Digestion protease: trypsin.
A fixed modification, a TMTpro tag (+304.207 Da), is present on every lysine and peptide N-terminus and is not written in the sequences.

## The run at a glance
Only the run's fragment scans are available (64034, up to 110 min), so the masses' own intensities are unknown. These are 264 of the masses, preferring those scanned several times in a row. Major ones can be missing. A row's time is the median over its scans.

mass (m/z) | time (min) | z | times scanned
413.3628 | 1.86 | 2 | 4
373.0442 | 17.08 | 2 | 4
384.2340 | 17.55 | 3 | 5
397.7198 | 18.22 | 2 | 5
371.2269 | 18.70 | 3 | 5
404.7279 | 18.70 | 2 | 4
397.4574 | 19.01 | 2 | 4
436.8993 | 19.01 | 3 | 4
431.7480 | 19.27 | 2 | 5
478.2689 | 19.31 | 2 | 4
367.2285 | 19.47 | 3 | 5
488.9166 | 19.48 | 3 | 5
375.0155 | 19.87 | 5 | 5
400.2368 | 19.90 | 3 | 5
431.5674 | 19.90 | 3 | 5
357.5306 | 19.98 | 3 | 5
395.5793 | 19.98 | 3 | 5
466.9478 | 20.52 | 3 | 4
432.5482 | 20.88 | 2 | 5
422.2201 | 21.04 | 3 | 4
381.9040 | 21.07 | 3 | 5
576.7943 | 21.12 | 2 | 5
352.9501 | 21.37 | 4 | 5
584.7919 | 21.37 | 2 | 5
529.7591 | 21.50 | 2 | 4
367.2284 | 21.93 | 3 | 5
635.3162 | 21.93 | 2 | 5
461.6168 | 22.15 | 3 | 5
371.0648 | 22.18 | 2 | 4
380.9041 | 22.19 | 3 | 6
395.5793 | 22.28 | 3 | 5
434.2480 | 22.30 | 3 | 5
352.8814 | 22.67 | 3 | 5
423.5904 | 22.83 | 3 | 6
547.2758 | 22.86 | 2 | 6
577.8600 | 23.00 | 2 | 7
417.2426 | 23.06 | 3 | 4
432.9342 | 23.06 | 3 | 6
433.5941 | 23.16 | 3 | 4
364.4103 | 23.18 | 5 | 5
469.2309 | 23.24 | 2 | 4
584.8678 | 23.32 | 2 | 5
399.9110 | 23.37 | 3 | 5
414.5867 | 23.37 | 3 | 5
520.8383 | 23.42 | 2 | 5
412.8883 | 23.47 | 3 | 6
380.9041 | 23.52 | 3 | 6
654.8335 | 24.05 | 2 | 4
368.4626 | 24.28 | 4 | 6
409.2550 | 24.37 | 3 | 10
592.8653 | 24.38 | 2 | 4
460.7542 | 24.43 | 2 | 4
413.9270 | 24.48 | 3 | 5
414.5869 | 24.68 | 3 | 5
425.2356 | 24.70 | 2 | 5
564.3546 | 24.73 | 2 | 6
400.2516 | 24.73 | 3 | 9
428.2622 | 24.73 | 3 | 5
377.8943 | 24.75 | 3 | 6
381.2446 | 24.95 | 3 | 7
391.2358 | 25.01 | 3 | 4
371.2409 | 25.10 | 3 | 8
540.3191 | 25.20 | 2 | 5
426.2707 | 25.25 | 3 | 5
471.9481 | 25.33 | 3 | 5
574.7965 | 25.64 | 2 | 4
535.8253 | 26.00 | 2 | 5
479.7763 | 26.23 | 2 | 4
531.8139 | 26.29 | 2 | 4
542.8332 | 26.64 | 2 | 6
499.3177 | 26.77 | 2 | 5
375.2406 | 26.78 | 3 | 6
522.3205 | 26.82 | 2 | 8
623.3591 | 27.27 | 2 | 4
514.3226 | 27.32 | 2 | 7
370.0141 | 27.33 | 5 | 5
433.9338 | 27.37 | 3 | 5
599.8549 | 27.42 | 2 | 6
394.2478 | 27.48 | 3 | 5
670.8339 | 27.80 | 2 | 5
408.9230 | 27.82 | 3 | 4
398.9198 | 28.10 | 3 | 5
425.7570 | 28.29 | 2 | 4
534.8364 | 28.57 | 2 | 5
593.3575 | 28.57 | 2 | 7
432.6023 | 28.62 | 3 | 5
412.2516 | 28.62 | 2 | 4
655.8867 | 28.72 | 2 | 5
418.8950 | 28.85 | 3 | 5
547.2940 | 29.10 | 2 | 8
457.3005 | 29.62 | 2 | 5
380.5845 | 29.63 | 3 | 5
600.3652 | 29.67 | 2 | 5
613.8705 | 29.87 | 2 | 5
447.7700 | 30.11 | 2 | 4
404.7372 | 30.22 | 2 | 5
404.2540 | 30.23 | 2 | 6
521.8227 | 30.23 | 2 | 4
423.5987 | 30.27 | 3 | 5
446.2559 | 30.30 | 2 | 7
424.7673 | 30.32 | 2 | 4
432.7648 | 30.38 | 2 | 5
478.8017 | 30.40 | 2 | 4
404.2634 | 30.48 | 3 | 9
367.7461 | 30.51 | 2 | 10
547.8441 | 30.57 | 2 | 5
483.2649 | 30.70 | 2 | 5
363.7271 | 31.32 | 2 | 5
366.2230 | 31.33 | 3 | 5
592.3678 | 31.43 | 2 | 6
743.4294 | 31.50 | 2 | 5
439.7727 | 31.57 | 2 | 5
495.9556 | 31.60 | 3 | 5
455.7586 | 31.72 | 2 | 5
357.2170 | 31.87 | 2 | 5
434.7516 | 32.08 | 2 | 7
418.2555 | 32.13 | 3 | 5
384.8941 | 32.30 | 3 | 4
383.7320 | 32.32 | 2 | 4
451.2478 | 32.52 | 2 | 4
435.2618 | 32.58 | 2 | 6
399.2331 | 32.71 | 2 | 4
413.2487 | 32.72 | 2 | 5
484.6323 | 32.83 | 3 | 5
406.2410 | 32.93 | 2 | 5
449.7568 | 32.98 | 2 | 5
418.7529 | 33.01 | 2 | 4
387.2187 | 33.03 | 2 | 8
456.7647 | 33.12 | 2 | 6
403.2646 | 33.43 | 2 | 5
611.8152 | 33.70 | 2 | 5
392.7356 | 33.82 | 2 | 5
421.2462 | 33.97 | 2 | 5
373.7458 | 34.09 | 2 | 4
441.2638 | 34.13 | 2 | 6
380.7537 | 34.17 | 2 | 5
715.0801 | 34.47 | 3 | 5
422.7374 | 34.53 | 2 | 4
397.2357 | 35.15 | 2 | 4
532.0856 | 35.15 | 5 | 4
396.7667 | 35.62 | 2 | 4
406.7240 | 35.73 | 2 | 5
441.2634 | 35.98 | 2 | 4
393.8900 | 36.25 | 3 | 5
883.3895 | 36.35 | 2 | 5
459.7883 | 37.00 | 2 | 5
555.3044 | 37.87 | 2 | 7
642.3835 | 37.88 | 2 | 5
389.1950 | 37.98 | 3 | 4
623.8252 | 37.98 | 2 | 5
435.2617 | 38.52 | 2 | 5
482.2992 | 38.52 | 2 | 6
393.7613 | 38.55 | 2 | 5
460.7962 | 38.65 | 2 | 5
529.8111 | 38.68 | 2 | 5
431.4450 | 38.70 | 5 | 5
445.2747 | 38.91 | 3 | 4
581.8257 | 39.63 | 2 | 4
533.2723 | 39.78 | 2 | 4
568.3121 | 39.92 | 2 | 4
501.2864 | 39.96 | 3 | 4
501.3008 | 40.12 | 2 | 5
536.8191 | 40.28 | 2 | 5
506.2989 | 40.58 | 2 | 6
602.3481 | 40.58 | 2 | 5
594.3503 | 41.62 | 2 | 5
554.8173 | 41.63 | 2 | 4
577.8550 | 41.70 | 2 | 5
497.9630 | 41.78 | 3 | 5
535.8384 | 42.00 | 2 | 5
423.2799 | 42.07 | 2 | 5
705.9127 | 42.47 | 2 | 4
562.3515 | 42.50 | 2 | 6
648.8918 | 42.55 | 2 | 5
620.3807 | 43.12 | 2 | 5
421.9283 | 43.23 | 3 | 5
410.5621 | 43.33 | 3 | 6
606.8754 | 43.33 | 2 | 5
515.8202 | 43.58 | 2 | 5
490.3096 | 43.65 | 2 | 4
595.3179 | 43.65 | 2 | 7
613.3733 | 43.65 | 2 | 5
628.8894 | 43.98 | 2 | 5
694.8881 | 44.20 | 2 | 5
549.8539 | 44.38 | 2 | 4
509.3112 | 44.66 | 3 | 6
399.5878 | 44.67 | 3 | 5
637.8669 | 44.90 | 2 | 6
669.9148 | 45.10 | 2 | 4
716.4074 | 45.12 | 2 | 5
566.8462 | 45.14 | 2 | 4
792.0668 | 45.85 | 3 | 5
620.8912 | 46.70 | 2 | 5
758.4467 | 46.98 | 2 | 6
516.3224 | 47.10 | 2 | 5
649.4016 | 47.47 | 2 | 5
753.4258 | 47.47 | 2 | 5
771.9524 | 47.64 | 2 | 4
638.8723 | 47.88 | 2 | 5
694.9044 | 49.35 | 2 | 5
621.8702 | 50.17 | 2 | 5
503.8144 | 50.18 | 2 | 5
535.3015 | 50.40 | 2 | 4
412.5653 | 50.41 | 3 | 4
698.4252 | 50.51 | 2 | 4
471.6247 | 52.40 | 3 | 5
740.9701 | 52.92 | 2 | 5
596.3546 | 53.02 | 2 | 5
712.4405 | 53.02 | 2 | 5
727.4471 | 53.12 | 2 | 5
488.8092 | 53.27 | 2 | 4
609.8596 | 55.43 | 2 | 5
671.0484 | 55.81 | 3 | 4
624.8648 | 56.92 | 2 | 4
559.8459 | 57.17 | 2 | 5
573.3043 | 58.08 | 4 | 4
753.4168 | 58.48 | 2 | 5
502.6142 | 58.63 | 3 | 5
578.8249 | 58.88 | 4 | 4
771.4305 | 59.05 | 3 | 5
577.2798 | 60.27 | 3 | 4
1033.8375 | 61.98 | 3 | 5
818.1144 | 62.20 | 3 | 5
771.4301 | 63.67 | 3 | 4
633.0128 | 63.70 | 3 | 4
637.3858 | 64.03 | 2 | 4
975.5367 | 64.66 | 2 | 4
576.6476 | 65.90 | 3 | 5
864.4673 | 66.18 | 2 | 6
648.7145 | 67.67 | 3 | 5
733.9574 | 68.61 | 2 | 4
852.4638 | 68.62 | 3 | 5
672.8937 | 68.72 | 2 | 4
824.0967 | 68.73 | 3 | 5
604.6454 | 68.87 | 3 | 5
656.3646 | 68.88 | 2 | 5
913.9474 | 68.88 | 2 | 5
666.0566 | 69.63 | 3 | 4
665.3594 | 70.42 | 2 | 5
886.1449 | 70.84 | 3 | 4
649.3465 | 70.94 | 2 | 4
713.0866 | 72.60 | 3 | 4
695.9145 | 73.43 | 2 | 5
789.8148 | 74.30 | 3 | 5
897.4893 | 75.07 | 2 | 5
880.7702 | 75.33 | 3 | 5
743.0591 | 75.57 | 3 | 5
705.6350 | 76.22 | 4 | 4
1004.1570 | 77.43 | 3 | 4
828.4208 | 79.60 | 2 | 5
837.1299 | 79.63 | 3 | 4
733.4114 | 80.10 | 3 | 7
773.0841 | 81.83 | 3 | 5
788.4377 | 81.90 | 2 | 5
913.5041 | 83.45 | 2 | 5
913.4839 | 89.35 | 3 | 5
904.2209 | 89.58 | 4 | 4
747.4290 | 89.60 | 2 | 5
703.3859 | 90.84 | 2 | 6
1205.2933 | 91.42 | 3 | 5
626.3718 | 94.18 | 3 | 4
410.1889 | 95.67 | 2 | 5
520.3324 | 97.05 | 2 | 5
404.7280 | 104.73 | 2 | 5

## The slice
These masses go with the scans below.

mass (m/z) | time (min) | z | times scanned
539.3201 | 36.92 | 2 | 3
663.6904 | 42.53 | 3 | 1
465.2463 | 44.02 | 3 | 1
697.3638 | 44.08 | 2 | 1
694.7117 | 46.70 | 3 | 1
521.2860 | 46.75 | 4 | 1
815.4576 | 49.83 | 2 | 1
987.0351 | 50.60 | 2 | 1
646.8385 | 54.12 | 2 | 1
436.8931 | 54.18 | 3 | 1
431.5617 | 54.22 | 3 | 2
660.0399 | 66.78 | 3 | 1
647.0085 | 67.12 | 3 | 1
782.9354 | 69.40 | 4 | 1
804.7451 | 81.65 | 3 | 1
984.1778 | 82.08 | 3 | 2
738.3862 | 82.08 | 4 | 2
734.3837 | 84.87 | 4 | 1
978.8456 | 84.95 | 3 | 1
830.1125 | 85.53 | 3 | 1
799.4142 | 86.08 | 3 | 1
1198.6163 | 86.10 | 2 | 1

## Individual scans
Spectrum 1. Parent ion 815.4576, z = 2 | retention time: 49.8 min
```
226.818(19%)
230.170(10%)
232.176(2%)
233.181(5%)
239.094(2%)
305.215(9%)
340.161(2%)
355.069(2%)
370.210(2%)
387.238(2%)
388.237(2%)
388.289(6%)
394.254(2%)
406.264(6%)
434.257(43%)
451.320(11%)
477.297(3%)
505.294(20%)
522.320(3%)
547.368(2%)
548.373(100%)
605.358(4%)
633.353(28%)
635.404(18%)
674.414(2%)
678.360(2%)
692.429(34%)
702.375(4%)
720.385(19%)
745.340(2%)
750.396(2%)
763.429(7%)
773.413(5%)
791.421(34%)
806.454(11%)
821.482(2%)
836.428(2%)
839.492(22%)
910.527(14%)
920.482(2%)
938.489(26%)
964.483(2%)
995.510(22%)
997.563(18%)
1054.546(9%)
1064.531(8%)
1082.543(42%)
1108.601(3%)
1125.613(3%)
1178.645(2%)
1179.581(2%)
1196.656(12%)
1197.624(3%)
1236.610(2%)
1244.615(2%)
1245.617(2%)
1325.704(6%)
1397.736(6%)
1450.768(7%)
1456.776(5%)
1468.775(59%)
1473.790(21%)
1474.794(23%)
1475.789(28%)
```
Best hit: EAQSAFGSPK
Confidence: secure
Peak assignments: 305.22: cleaved tag, 406.26: a1, 434.26: b1, 451.32: y1, 477.30: a2, 505.29: b2, 548.37: y2, 605.36: a3, 633.35: b3, 635.40: y3, 674.41: y4-H2O, 692.43: y4, 702.38: b4-H2O, 720.39: b4, 763.43: a5, 773.41: b5-H2O, 791.42: b5, 806.45: precursor-H2O^2+, 821.48: y5-H2O, 839.49: y5, 910.53: y6, 920.48: b6-H2O, 938.49: b6, 995.51: b7, 997.56: y7, 1054.55: a8, 1064.53: b8-H2O, 1082.54: b8, 1108.60: y8-NH3, 1125.61: y8, 1178.65: y9-H2O, 1196.66: y9

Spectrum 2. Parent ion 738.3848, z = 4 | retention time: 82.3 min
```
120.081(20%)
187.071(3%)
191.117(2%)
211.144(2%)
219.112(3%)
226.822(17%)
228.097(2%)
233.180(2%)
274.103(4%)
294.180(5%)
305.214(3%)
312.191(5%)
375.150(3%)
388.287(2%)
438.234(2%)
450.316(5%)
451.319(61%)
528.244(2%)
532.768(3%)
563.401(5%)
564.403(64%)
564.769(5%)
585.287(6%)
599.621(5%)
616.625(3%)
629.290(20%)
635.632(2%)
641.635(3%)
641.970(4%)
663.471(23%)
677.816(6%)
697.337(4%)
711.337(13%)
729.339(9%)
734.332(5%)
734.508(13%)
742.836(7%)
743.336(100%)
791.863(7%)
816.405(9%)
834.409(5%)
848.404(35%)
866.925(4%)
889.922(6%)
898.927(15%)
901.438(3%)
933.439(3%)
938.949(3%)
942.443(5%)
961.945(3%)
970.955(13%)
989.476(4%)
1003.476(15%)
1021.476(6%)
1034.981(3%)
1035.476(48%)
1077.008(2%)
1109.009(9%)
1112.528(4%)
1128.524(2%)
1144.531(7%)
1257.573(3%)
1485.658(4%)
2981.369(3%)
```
Best hit: EM(+15.99)FREDEPMPLTSGEFAVLK
Confidence: secure
Peak assignments: 120.08: imm F, 187.07: internal-GE, 191.12: internal-FA-CO, 211.14: internal-PL, 219.11: internal-FA, 274.10: internal-SGE, 294.18: internal-PLT-H2O, 305.21: cleaved tag, 312.19: internal-PLT, 375.15: internal-TSGE, 451.32: y1, 564.40: y2, 564.77: b6^2+, 585.29: internal-PLTSGE, 629.29: b7^2+, 663.47: y3, 677.82: b8^2+, 734.33: b9-H2O^2+, 734.51: y4, 743.34: b9^2+, 791.86: b10^2+, 848.40: b11^2+, 889.92: b12-H2O^2+, 898.93: b12^2+, 933.44: b13-H2O^2+, 942.44: b13^2+, 961.95: b14-H2O^2+, 970.96: b14^2+, 1035.48: b15^2+, 1109.01: b16^2+, 1128.52: b6, 1144.53: b17^2+, 1257.57: b7, 1485.66: b9

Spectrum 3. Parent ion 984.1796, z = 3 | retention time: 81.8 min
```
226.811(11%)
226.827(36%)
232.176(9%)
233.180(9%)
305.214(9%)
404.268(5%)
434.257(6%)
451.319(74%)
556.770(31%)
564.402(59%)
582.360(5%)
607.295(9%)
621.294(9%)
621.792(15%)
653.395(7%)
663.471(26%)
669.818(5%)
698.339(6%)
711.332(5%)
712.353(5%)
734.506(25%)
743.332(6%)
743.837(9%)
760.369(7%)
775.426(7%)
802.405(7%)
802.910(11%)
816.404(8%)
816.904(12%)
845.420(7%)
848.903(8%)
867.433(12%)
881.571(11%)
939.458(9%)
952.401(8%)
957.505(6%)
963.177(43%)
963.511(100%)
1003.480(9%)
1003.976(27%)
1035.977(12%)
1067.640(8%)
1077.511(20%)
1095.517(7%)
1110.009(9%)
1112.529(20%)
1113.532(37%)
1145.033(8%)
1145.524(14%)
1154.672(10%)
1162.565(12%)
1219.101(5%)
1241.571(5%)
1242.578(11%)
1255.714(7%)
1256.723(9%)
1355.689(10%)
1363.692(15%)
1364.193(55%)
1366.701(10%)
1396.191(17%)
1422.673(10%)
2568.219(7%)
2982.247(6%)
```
The same neutral mass as scan 2, at another charge and at about the same time. A modification may sit on another residue here, which would move the fragments between the two sites. The peaks in common include scan 2's b9^2+, y1, y2, y3 and y4.
Best hit: EMFREDEPM(+15.99)PLTSGEFAVLK
Confidence: secure
Peak assignments: 305.21: cleaved tag, 434.26: b1, 451.32: y1, 556.77: b6^2+, 564.40: y2, 621.29: b7^2+, 663.47: y3, 669.82: b8^2+, 712.35: b3, 734.51: y4, 743.33: b9^2+, 743.84: b9^2+ isotope, 881.57: y5, 1067.64: y7, 1095.52: b6-NH3, 1112.53: b6, 1154.67: y8, 1241.57: b7, 1255.71: y9, 1256.72: y9 isotope

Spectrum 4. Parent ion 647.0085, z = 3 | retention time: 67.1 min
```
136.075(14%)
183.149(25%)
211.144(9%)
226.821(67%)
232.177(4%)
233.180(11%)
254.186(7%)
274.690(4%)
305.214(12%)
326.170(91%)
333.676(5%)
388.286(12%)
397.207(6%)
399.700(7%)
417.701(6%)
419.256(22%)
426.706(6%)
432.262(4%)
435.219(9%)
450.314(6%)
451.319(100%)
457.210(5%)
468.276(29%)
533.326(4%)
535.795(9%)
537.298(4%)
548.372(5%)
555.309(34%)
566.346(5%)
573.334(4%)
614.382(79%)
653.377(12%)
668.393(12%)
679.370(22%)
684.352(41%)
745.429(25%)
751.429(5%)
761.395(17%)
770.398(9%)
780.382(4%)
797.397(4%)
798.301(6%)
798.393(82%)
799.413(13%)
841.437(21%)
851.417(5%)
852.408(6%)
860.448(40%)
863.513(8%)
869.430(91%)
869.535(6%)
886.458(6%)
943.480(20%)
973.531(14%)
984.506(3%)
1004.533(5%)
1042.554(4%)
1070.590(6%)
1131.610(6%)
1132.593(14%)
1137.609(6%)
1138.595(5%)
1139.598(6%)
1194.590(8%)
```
Best hit: YSQ(+0.98)NAPLDMYK
Confidence: probable
Peak assignments: 136.08: imm Y, 183.15: internal-PL-CO, 211.14: internal-PL, 305.21: cleaved tag, 326.17: internal-PLD, 397.21: internal-APLD, 451.32: y1, 457.21: internal-PLDM, 468.28: b1, 535.80: y6^2+, 537.30: b2-H2O, 555.31: b2, 614.38: y2, 684.35: b3, 745.43: y3, 770.40: a4, 780.38: b4-H2O, 798.39: b4, 841.44: a5, 851.42: b5-H2O, 852.41: b5-NH3, 860.45: y4, 869.43: b5, 973.53: y5, 1070.59: y6, 1194.59: b8

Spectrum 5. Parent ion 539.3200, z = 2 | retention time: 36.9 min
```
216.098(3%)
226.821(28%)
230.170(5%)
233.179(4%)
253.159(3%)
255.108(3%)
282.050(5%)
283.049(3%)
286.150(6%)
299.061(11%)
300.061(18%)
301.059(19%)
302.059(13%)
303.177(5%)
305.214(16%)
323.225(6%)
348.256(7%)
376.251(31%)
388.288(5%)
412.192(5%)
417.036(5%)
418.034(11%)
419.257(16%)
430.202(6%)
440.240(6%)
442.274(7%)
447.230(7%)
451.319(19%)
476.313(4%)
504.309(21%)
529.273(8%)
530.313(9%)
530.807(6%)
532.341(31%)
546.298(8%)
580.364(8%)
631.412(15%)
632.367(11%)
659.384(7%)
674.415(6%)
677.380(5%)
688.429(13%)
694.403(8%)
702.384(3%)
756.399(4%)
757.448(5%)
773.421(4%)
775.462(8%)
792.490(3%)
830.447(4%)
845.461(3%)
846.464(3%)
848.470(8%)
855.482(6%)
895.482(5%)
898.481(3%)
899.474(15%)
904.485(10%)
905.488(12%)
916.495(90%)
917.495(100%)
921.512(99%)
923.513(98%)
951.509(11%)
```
Best hit: NLVGSQR
Confidence: secure
Peak assignments: 286.15: y2-NH3, 303.18: y2, 305.21: cleaved tag, 419.26: b1, 430.20: y4-NH3, 447.23: y4, 529.27: y5-NH3, 530.31: precursor-H2O^2+, 530.81: precursor-NH3^2+, 532.34: b2, 546.30: y5, 631.41: b3, 659.38: y6, 688.43: b4, 757.45: b5-H2O, 775.46: b5

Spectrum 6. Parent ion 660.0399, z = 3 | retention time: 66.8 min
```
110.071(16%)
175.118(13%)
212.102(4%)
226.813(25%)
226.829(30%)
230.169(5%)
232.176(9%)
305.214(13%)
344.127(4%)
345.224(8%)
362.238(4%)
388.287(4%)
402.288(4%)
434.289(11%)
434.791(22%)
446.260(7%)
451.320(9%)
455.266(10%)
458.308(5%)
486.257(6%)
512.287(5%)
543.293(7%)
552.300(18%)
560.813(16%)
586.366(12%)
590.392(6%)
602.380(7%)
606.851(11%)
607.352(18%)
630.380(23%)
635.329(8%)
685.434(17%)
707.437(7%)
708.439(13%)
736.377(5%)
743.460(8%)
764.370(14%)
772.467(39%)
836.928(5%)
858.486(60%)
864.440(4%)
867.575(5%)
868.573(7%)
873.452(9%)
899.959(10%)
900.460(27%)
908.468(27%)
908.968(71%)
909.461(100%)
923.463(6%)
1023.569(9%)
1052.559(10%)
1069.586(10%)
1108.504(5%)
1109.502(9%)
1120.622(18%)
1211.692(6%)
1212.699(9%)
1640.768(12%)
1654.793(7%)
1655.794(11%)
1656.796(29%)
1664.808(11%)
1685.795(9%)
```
Best hit: unidentified

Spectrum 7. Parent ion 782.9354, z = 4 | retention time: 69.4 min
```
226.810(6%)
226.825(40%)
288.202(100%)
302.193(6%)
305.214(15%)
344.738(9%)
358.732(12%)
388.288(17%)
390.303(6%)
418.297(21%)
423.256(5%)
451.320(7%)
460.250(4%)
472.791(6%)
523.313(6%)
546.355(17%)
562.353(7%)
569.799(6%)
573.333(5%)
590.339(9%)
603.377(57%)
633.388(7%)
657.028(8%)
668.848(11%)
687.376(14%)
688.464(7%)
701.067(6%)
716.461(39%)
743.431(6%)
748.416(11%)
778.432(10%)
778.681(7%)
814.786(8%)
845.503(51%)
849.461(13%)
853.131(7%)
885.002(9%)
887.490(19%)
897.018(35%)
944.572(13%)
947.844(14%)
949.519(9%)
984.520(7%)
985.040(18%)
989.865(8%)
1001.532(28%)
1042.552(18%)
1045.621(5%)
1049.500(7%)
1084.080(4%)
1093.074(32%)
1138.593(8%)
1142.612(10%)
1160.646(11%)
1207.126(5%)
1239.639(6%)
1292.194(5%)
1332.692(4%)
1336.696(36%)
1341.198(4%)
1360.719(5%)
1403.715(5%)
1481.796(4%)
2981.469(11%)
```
Best hit: IQGIEVTDAEKPTHNSLNIGDIR
Confidence: secure
Peak assignments: 288.20: y2, 305.21: cleaved tag, 390.30: a1, 418.30: b1, 460.25: y4, 546.36: b2, 562.35: internal-EK, 569.80: y10^2+, 573.33: y5, 590.34: y13^3+, 603.38: b3, 633.39: internal-AEK, 657.03: y15^3+, 668.85: y12^2+, 687.38: y6, 688.46: a4, 716.46: b4, 748.42: internal-DAEK, 778.43: precursor-H2O^4+, 778.68: precursor-NH3^4+, 814.79: b17^3+, 845.50: b5, 885.00: y13^2+, 887.49: y8, 897.02: b11^2+, 944.57: b6, 947.84: b21^3+, 949.52: y14^2+, 985.04: y15^2+, 1001.53: y9, 1042.55: y16^2+, 1045.62: b7, 1084.08: y17-H2O^2+, 1093.07: y17^2+, 1138.59: y10, 1142.61: y18^2+, 1160.65: b8, 1207.13: y19^2+, 1239.64: y11, 1292.19: y21^2+, 1336.70: y12, 1360.72: b10

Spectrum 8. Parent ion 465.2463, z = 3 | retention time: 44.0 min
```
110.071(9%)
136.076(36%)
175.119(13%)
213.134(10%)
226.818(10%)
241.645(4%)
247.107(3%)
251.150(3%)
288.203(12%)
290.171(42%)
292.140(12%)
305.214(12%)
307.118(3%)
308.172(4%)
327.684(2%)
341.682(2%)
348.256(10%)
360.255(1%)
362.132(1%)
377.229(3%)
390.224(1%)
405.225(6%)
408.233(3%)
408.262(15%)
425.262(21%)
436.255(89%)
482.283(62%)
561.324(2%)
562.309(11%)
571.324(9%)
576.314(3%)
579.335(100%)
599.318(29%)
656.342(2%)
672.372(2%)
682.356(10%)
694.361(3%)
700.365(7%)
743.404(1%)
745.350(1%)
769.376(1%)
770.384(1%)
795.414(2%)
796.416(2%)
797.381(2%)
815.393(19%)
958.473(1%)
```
Best hit: MYTDPGHIR
Confidence: secure
Peak assignments: 110.07: imm H, 136.08: imm Y, 175.12: y1, 213.13: y3^2+, 241.65: y4^2+, 251.15: internal-HI, 288.20: y2, 290.17: y5^2+, 292.14: internal-PGH, 305.21: cleaved tag, 308.17: internal-GHI, 405.23: internal-PGHI, 408.23: y3-NH3, 408.26: a1, 425.26: y3, 436.26: b1, 482.28: y4, 562.31: y5-NH3, 571.32: a2, 579.34: y5, 599.32: b2, 672.37: a3, 682.36: b3-H2O, 694.36: y6, 700.37: b3, 795.41: y7, 797.38: b4-H2O, 815.39: b4, 958.47: y8

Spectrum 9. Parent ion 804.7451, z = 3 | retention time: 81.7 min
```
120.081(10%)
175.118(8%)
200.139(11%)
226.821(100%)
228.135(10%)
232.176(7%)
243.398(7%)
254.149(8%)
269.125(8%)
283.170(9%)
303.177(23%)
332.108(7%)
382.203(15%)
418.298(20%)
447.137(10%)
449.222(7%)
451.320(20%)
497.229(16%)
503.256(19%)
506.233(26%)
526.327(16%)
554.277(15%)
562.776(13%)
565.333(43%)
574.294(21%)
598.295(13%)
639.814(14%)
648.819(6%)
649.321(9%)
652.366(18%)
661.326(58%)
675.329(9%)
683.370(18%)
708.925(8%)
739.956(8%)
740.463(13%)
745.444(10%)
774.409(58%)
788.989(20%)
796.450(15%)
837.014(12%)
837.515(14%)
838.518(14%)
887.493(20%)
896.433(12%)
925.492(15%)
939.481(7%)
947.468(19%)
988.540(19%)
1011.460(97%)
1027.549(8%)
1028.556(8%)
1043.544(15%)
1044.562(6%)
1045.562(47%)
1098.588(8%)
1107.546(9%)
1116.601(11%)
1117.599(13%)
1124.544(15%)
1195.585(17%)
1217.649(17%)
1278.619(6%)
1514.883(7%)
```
Best hit: LM(+15.99)SEDDLATAGTILSAAEQR
Confidence: secure
Peak assignments: 175.12: y1, 303.18: y2, 332.11: internal-SED, 418.30: b1, 447.14: internal-SEDD, 503.26: y4, 565.33: b2, 574.29: y5, 652.37: b3, 661.33: y6, 774.41: y7, 887.49: y8, 896.43: b5, 947.47: b6-CH4SO, 988.54: y9, 1011.46: b6, 1027.55: y10-H2O, 1028.56: y10-H2O isotope, 1045.56: y10, 1098.59: y11-H2O, 1116.60: y11, 1117.60: y11 isotope, 1124.54: b7, 1195.59: b8, 1217.65: y12, 1278.62: b9-H2O

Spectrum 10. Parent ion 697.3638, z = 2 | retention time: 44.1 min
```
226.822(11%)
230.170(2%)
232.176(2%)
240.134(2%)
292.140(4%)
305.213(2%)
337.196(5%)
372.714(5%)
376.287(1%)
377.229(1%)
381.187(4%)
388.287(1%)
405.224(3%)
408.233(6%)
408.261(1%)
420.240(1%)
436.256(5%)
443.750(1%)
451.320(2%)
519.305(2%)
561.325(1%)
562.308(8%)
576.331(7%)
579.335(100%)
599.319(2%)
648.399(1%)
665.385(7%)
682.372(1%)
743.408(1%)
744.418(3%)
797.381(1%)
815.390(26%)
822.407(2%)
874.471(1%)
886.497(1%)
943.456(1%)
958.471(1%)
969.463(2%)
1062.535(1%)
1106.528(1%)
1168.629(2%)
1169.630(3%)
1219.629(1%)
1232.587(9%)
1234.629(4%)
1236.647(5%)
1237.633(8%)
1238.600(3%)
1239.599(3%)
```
Same neutral mass as scan 8, in a different charge state and at about the same time. The peaks in common include scan 8's b1, b2, b4, y5 and y8.
Best hit: MYTDPGHIR
Confidence: secure
Peak assignments: 292.14: internal-PGH, 305.21: cleaved tag, 405.22: internal-PGHI, 408.23: y3-NH3, 408.26: a1, 436.26: b1, 562.31: y5-NH3, 579.34: y5, 599.32: b2, 797.38: b4-H2O, 815.39: b4, 958.47: y8, 969.46: b6, 1106.53: b7, 1219.63: b8

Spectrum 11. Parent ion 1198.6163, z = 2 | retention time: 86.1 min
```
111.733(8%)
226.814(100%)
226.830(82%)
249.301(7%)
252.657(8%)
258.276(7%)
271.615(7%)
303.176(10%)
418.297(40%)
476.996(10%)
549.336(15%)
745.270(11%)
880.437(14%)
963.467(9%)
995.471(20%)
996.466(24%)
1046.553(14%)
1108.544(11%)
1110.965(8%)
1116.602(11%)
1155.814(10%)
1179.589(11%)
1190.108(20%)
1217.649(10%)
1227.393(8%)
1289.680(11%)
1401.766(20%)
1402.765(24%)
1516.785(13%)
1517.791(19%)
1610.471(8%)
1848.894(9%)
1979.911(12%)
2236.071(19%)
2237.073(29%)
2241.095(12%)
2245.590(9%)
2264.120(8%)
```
Relative to scan 9, this peptide measures about 16.00 Da lighter. Shared peaks include scan 9's b1, y2, y11 and y12. Shifted by that mass: that scan's b2 to 549.34, b5 to 880.44, b6 to 995.47, b7 to 1108.54, b8 to 1179.59.
Best hit: LMSEDDLATAGTILSAAEQR
Confidence: probable
Peak assignments: 303.18: y2, 418.30: b1, 549.34: b2, 880.44: b5, 995.47: b6, 996.47: b6 isotope, 1108.54: b7, 1116.60: y11, 1179.59: b8, 1190.11: precursor-NH3^2+, 1217.65: y12, 1401.77: y14, 1402.77: y14 isotope, 1516.79: y15, 1517.79: y15 isotope

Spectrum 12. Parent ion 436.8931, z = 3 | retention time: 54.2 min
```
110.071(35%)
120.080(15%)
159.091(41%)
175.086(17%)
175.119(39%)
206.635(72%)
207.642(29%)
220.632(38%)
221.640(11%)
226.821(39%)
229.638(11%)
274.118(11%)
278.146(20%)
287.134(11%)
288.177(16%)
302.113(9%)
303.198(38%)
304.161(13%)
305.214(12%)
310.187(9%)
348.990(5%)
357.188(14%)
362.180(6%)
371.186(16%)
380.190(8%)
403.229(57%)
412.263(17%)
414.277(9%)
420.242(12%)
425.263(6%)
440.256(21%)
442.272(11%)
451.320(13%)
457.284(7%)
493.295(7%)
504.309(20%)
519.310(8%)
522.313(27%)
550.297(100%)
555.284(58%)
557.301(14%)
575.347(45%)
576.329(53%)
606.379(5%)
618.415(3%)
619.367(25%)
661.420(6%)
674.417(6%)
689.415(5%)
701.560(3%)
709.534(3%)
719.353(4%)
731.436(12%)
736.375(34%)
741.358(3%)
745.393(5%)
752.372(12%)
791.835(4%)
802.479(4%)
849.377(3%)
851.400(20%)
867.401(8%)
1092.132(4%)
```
Best hit: HDW(+15.99)FVER
Confidence: probable
Peak assignments: 110.07: imm H, 120.08: imm F, 159.09: imm W, 175.12: y1, 221.64: b1^2+, 287.13: y2-NH3, 304.16: y2, 305.21: cleaved tag, 371.19: b3-H2O^2+, 380.19: b3^2+, 403.23: y3, 414.28: a1, 442.27: b1, 550.30: y4, 557.30: b2, 741.36: b3-H2O, 752.37: y5, 867.40: y6

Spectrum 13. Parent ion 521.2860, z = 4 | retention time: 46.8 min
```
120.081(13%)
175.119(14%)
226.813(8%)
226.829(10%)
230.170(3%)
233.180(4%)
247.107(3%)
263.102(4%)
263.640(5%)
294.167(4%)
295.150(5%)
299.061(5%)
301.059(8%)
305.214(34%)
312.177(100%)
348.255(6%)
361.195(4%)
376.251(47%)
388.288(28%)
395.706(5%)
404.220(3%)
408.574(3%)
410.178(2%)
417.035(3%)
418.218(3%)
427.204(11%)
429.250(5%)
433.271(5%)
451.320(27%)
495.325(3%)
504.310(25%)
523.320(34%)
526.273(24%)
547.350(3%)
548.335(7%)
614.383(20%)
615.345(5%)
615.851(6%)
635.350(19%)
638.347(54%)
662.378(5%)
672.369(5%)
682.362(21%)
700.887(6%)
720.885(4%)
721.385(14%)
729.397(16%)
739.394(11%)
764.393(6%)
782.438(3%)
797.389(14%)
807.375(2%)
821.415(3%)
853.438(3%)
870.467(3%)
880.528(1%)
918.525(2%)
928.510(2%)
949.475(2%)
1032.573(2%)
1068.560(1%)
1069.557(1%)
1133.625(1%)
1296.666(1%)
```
Best hit: AFDTNKDGVVDHR
Confidence: secure
Peak assignments: 120.08: imm F, 175.12: y1, 263.10: internal-FD, 263.64: y4^2+, 294.17: y2-H2O, 295.15: y2-NH3, 305.21: cleaved tag, 312.18: y2, 348.26: a1, 376.25: b1, 410.18: y3-NH3, 427.20: y3, 495.33: a2, 523.32: b2, 526.27: y4, 547.35: internal-NK, 548.34: internal-KD, 615.35: y8^2+, 615.85: y8^2+ isotope, 638.35: b3, 662.38: internal-NKD, 672.37: y9^2+, 682.36: y6, 700.89: b7^2+, 720.89: b8-NH3^2+, 721.39: b4-H2O, 729.40: b8^2+, 739.39: b4, 797.39: y7, 853.44: b5

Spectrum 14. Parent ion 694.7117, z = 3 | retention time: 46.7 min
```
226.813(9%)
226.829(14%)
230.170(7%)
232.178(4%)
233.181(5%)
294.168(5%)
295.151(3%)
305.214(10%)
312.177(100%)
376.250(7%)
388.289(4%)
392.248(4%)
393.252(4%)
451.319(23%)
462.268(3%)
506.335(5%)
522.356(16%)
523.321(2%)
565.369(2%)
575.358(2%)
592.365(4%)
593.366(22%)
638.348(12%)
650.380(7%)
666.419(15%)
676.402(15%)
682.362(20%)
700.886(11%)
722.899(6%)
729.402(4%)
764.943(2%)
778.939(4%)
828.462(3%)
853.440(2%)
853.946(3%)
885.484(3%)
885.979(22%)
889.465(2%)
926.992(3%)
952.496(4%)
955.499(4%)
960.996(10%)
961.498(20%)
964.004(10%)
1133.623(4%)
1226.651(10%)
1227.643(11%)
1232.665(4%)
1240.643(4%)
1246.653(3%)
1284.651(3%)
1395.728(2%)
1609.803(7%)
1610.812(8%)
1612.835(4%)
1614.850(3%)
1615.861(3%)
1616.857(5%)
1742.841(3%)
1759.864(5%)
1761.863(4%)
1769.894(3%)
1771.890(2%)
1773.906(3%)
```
Same neutral mass as scan 13, at another charge and at about the same time. Shared peaks include scan 13's b1, b2, b3, b5, b7^2+, b8^2+, y2 and y6.
Best hit: AFDTNKDGVVDHR
Confidence: secure
Peak assignments: 294.17: y2-H2O, 295.15: y2-NH3, 305.21: cleaved tag, 312.18: y2, 376.25: b1, 523.32: b2, 638.35: b3, 682.36: y6, 700.89: b7^2+, 722.90: y10^2+, 729.40: b8^2+, 778.94: b9^2+, 828.46: b10^2+, 853.44: b5, 853.95: y12^2+, 885.98: b11^2+

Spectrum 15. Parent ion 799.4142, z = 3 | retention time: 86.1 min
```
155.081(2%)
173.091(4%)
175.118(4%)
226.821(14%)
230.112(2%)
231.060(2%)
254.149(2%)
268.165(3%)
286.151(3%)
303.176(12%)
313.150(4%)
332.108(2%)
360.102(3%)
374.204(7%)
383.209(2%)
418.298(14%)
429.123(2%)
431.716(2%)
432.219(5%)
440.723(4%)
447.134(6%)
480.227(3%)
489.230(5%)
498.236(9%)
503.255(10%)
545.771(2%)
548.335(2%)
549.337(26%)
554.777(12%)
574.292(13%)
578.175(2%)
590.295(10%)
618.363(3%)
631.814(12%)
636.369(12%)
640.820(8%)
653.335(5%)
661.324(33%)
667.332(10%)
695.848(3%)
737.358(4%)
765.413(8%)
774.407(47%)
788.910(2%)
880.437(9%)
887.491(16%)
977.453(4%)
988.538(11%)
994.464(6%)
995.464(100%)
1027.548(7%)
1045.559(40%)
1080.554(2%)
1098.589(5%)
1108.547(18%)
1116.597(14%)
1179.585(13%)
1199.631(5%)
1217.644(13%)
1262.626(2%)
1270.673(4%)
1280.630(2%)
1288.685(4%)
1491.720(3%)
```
The same neutral mass as scan 11, in a different charge state and at about the same time. Shared peaks include scan 11's b2, b5, b6, b7, b8, y2, y11 and y12.
Best hit: LMSEDDLATAGTILSAAEQR
Confidence: secure
Peak assignments: 155.08: internal-AT-H2O, 173.09: internal-AT, 175.12: y1, 230.11: internal-TAG, 231.06: internal-DD, 286.15: y2-NH3, 303.18: y2, 332.11: internal-SED, 360.10: internal-EDD, 418.30: b1, 432.22: y3, 447.13: internal-SEDD, 503.26: y4, 549.34: b2, 574.29: y5, 618.36: b3-H2O, 636.37: b3, 661.32: y6, 765.41: b4, 774.41: y7, 880.44: b5, 887.49: y8, 977.45: b6-H2O, 988.54: y9, 995.46: b6, 1027.55: y10-H2O, 1045.56: y10, 1080.55: a7, 1098.59: y11-H2O, 1108.55: b7, 1116.60: y11, 1179.59: b8, 1199.63: y12-H2O, 1217.64: y12, 1262.63: b9-H2O, 1270.67: y13-H2O, 1280.63: b9, 1288.69: y13, 1491.72: b12-H2O

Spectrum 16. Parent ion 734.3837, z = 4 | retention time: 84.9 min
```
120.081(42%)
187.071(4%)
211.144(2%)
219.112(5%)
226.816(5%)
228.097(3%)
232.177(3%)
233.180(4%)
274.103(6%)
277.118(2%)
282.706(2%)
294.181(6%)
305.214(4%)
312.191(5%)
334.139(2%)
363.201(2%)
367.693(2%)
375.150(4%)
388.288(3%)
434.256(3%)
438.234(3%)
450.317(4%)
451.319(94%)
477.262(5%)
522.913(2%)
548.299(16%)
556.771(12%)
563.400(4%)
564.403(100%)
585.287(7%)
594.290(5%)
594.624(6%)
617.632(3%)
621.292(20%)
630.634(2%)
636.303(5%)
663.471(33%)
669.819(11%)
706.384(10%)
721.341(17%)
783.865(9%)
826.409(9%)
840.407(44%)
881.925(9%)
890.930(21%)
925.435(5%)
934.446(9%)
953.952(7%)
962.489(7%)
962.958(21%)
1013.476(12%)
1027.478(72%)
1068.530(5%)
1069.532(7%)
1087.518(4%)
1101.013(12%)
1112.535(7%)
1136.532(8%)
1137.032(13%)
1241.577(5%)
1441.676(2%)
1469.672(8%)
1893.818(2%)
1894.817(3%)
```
Compared with scan 2, this peptide measures about 16.00 Da lighter. Recurring here: that scan's y1, y2 and y3. Shifted by that mass, divided by the ion's charge: that scan's b6 to 1112.54, b6^2+ to 556.77, b7 to 1241.58, b7^2+ to 621.29, b8^2+ to 669.82.
Best hit: EMFREDEPMPLTSGEFAVLK
Confidence: secure
Peak assignments: 120.08: imm F, 187.07: internal-GE, 211.14: internal-PL, 219.11: internal-FA, 274.10: internal-SGE, 277.12: internal-EF, 282.71: y2^2+, 294.18: internal-PLT-H2O, 305.21: cleaved tag, 312.19: internal-PLT, 334.14: internal-GEF, 375.15: internal-TSGE, 434.26: b1, 451.32: y1, 556.77: b6^2+, 564.40: y2, 585.29: internal-PLTSGE, 621.29: b7^2+, 663.47: y3, 669.82: b8^2+, 783.87: b10^2+, 840.41: b11^2+, 881.93: b12-H2O^2+, 890.93: b12^2+, 925.44: b13-H2O^2+, 934.45: b13^2+, 953.95: b14-H2O^2+, 962.96: b14^2+, 1027.48: b15^2+, 1101.01: b16^2+, 1112.54: b6, 1136.53: b17^2+, 1137.03: b17^2+ isotope, 1241.58: b7, 1441.68: a9, 1469.67: b9

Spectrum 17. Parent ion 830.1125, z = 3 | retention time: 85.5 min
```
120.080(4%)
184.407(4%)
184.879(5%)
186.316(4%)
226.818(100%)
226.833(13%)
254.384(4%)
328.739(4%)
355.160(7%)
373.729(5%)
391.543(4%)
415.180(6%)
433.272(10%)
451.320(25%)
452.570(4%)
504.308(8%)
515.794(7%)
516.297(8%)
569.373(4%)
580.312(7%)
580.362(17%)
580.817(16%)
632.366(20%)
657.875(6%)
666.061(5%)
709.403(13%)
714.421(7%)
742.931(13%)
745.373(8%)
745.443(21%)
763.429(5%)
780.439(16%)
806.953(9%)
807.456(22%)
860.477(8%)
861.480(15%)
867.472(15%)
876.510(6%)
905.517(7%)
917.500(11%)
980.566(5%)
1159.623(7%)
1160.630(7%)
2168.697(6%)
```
Best hit: QAQIN(+0.98)GLEMAFLSAEEK
Confidence: secure
Peak assignments: 120.08: imm F, 415.18: internal-N(+0.98)GLE, 433.27: b1, 451.32: y1, 504.31: b2, 580.36: y2, 632.37: b3, 709.40: y3, 780.44: y4, 860.48: b5, 867.47: y5, 917.50: b6, 1159.62: b8, 1160.63: b8 isotope

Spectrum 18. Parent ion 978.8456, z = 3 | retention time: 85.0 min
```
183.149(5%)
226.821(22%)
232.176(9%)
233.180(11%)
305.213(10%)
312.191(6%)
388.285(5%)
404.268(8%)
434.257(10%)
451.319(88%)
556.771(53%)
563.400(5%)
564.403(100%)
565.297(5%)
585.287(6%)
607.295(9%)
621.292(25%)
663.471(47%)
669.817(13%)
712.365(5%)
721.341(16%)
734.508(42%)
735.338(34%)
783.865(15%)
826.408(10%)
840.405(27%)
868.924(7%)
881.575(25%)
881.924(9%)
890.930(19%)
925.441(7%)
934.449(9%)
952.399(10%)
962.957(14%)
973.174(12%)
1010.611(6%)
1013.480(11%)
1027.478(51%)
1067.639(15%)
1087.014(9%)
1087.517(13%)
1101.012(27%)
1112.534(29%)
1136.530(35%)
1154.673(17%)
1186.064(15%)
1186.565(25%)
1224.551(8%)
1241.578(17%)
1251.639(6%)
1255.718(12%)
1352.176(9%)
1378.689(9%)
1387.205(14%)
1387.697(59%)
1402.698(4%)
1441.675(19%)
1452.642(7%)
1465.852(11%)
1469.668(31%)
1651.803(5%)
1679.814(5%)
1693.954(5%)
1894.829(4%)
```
The same neutral mass as scan 16, in a different charge state and at about the same time. Shared peaks include that scan's b13^2+, b14^2+, b15^2+, b16^2+, b17^2+, y1, y2 and y3.
Best hit: EMFREDEPMPLTSGEFAVLK
Confidence: secure
Peak assignments: 305.21: cleaved tag, 312.19: internal-PLT, 434.26: b1, 451.32: y1, 556.77: b6^2+, 564.40: y2, 565.30: b2, 585.29: internal-PLTSGE, 621.29: b7^2+, 663.47: y3, 669.82: b8^2+, 712.37: b3, 734.51: y4, 735.34: b9^2+, 783.87: b10^2+, 840.41: b11^2+, 881.58: y5, 881.92: b12-H2O^2+, 890.93: b12^2+, 925.44: b13-H2O^2+, 934.45: b13^2+, 962.96: b14^2+, 973.17: precursor-NH3^3+, 1010.61: y6, 1027.48: b15^2+, 1067.64: y7, 1101.01: b16^2+, 1112.53: b6, 1136.53: b17^2+, 1154.67: y8, 1186.06: b18^2+, 1186.57: b18^2+ isotope, 1224.55: b7-NH3, 1241.58: b7, 1255.72: y9, 1441.68: a9, 1452.64: b9-NH3, 1465.85: y11, 1469.67: b9, 1651.80: a11, 1679.81: b11, 1693.95: y13

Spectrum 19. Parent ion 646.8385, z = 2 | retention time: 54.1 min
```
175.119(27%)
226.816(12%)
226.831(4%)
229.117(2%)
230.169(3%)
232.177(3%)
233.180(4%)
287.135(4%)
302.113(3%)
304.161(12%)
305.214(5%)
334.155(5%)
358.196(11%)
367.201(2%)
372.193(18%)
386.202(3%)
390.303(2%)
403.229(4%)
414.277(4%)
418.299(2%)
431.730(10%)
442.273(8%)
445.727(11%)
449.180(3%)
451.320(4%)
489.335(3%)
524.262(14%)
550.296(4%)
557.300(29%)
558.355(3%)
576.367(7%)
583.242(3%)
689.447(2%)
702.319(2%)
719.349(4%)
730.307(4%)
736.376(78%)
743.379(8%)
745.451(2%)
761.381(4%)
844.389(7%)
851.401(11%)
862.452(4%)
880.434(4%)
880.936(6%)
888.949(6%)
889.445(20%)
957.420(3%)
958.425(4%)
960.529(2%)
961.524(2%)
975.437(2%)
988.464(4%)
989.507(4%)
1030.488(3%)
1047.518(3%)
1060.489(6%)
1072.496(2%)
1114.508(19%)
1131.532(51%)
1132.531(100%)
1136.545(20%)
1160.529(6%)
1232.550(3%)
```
Against scan 12, this peptide measures about 16.00 Da lighter. The peaks in common include that scan's b1, b2, y1, y2, y3 and y4. Moved by the same mass: that scan's y5 to 736.38, y6 to 851.40.
Best hit: HDWFVER
Confidence: secure
Peak assignments: 175.12: y1, 287.14: y2-NH3, 304.16: y2, 305.21: cleaved tag, 386.20: y3-NH3, 403.23: y3, 414.28: a1, 442.27: b1, 445.73: b4^2+, 449.18: internal-DWF, 550.30: y4, 557.30: b2, 719.35: y5-NH3, 736.38: y5, 743.38: b3, 851.40: y6, 961.52: a5, 989.51: b5

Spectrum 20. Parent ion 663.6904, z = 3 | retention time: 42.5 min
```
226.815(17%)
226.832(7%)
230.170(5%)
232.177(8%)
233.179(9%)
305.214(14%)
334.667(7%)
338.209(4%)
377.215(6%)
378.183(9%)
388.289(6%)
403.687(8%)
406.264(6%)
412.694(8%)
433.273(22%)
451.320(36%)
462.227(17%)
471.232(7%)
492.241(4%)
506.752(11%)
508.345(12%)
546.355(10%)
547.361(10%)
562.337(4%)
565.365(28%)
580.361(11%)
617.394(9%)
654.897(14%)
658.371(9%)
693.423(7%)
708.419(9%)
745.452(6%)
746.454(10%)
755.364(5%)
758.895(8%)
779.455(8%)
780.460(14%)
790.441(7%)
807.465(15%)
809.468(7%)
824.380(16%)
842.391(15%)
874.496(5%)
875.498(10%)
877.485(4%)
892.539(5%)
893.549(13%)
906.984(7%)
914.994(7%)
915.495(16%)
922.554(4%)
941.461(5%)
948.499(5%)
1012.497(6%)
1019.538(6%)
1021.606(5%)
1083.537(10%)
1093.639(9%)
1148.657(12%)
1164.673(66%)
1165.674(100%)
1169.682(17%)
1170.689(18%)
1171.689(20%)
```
Best hit: TM(+15.99)DSSVAAVNQGGK
Confidence: secure
Peak assignments: 305.21: cleaved tag, 406.26: b1, 451.32: y1, 508.35: y2, 565.37: y3, 693.42: y4, 755.36: b4, 790.44: y5-NH3, 807.47: y5, 824.38: b5-H2O, 842.39: b5, 941.46: b6, 948.50: b7-CH4SO, 1012.50: b7, 1019.54: b8-CH4SO, 1083.54: b8

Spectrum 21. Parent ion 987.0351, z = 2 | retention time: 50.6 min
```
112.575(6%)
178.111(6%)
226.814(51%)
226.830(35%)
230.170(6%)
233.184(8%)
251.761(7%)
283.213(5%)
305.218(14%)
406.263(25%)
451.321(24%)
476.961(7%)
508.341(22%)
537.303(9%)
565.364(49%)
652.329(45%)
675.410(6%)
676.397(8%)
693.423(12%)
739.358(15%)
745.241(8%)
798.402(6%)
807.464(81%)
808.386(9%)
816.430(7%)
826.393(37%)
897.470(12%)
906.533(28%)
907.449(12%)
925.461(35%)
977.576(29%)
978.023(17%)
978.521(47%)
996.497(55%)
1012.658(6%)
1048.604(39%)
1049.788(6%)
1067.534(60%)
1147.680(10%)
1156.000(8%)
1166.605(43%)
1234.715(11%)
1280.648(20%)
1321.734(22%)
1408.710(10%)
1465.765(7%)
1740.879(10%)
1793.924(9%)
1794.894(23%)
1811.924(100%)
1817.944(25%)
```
Against scan 20, this peptide measures about 15.99 Da lighter. Recurring here: scan 20's b1, y1, y2, y3, y4 and y5. Shifted by that mass: scan 20's b4 to 739.36, b5 to 826.39, b6 to 925.46, b7 to 996.50, b8 to 1067.53.
Best hit: TMDSSVAAVNQGGK
Confidence: secure
Peak assignments: 406.26: b1, 451.32: y1, 508.34: y2, 537.30: b2, 565.36: y3, 652.33: b3, 675.41: y4-H2O, 676.40: y4-NH3, 693.42: y4, 739.36: b4, 798.40: a5, 807.46: y5, 808.39: b5-H2O, 826.39: b5, 897.47: a6, 906.53: y6, 907.45: b6-H2O, 925.46: b6, 977.58: y7, 978.02: precursor-H2O^2+, 978.52: precursor-NH3^2+, 996.50: b7, 1048.60: y8, 1067.53: b8, 1147.68: y9, 1166.61: b9, 1234.72: y10, 1280.65: b10, 1321.73: y11, 1408.71: b11

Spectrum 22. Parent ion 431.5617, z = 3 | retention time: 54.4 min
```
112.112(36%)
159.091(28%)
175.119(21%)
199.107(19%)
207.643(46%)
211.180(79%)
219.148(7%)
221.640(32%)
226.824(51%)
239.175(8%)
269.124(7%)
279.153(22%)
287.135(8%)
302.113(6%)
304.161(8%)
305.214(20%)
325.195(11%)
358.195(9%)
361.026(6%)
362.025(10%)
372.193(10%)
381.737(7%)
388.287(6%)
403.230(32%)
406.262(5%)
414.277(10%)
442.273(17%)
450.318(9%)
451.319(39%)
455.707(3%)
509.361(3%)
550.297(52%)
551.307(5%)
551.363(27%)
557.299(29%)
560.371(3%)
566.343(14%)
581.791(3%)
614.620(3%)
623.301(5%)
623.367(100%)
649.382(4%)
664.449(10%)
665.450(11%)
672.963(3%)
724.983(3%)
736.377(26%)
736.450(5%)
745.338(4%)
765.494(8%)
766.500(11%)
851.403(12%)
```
Same neutral mass as scan 19, in a different charge state and at about the same time. Shared peaks include that scan's b1, b2, y1, y2, y3, y4, y5 and y6.
Best hit: HDWFVER
Confidence: secure
Peak assignments: 159.09: imm W, 175.12: y1, 221.64: b1^2+, 279.15: b2^2+, 287.14: y2-NH3, 304.16: y2, 305.21: cleaved tag, 372.19: b3^2+, 403.23: y3, 414.28: a1, 442.27: b1, 550.30: y4, 557.30: b2, 736.38: y5, 851.40: y6

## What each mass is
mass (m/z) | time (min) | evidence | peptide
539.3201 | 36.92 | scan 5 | NLVGSQR
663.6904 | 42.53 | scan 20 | TM(+15.99)DSSVAAVNQGGK
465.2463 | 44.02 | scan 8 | MYTDPGHIR
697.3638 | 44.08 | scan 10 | MYTDPGHIR
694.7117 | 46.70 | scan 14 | AFDTNKDGVVDHR
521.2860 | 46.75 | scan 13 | AFDTNKDGVVDHR
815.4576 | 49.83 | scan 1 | EAQSAFGSPK
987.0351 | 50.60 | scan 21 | TMDSSVAAVNQGGK
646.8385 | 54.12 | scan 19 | HDWFVER
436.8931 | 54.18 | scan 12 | HDW(+15.99)FVER
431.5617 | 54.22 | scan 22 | HDWFVER
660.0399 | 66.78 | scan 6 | unknown
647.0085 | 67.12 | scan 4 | YSQ(+0.98)NAPLDMYK
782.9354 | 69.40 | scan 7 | IQGIEVTDAEKPTHNSLNIGDIR
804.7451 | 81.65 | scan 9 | LM(+15.99)SEDDLATAGTILSAAEQR
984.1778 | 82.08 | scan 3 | EMFREDEPM(+15.99)PLTSGEFAVLK
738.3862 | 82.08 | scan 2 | EM(+15.99)FREDEPMPLTSGEFAVLK
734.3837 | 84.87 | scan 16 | EMFREDEPMPLTSGEFAVLK
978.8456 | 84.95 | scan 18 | EMFREDEPMPLTSGEFAVLK
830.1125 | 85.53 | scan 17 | QAQIN(+0.98)GLEMAFLSAEEK
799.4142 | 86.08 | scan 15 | LMSEDDLATAGTILSAAEQR
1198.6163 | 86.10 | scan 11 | LMSEDDLATAGTILSAAEQR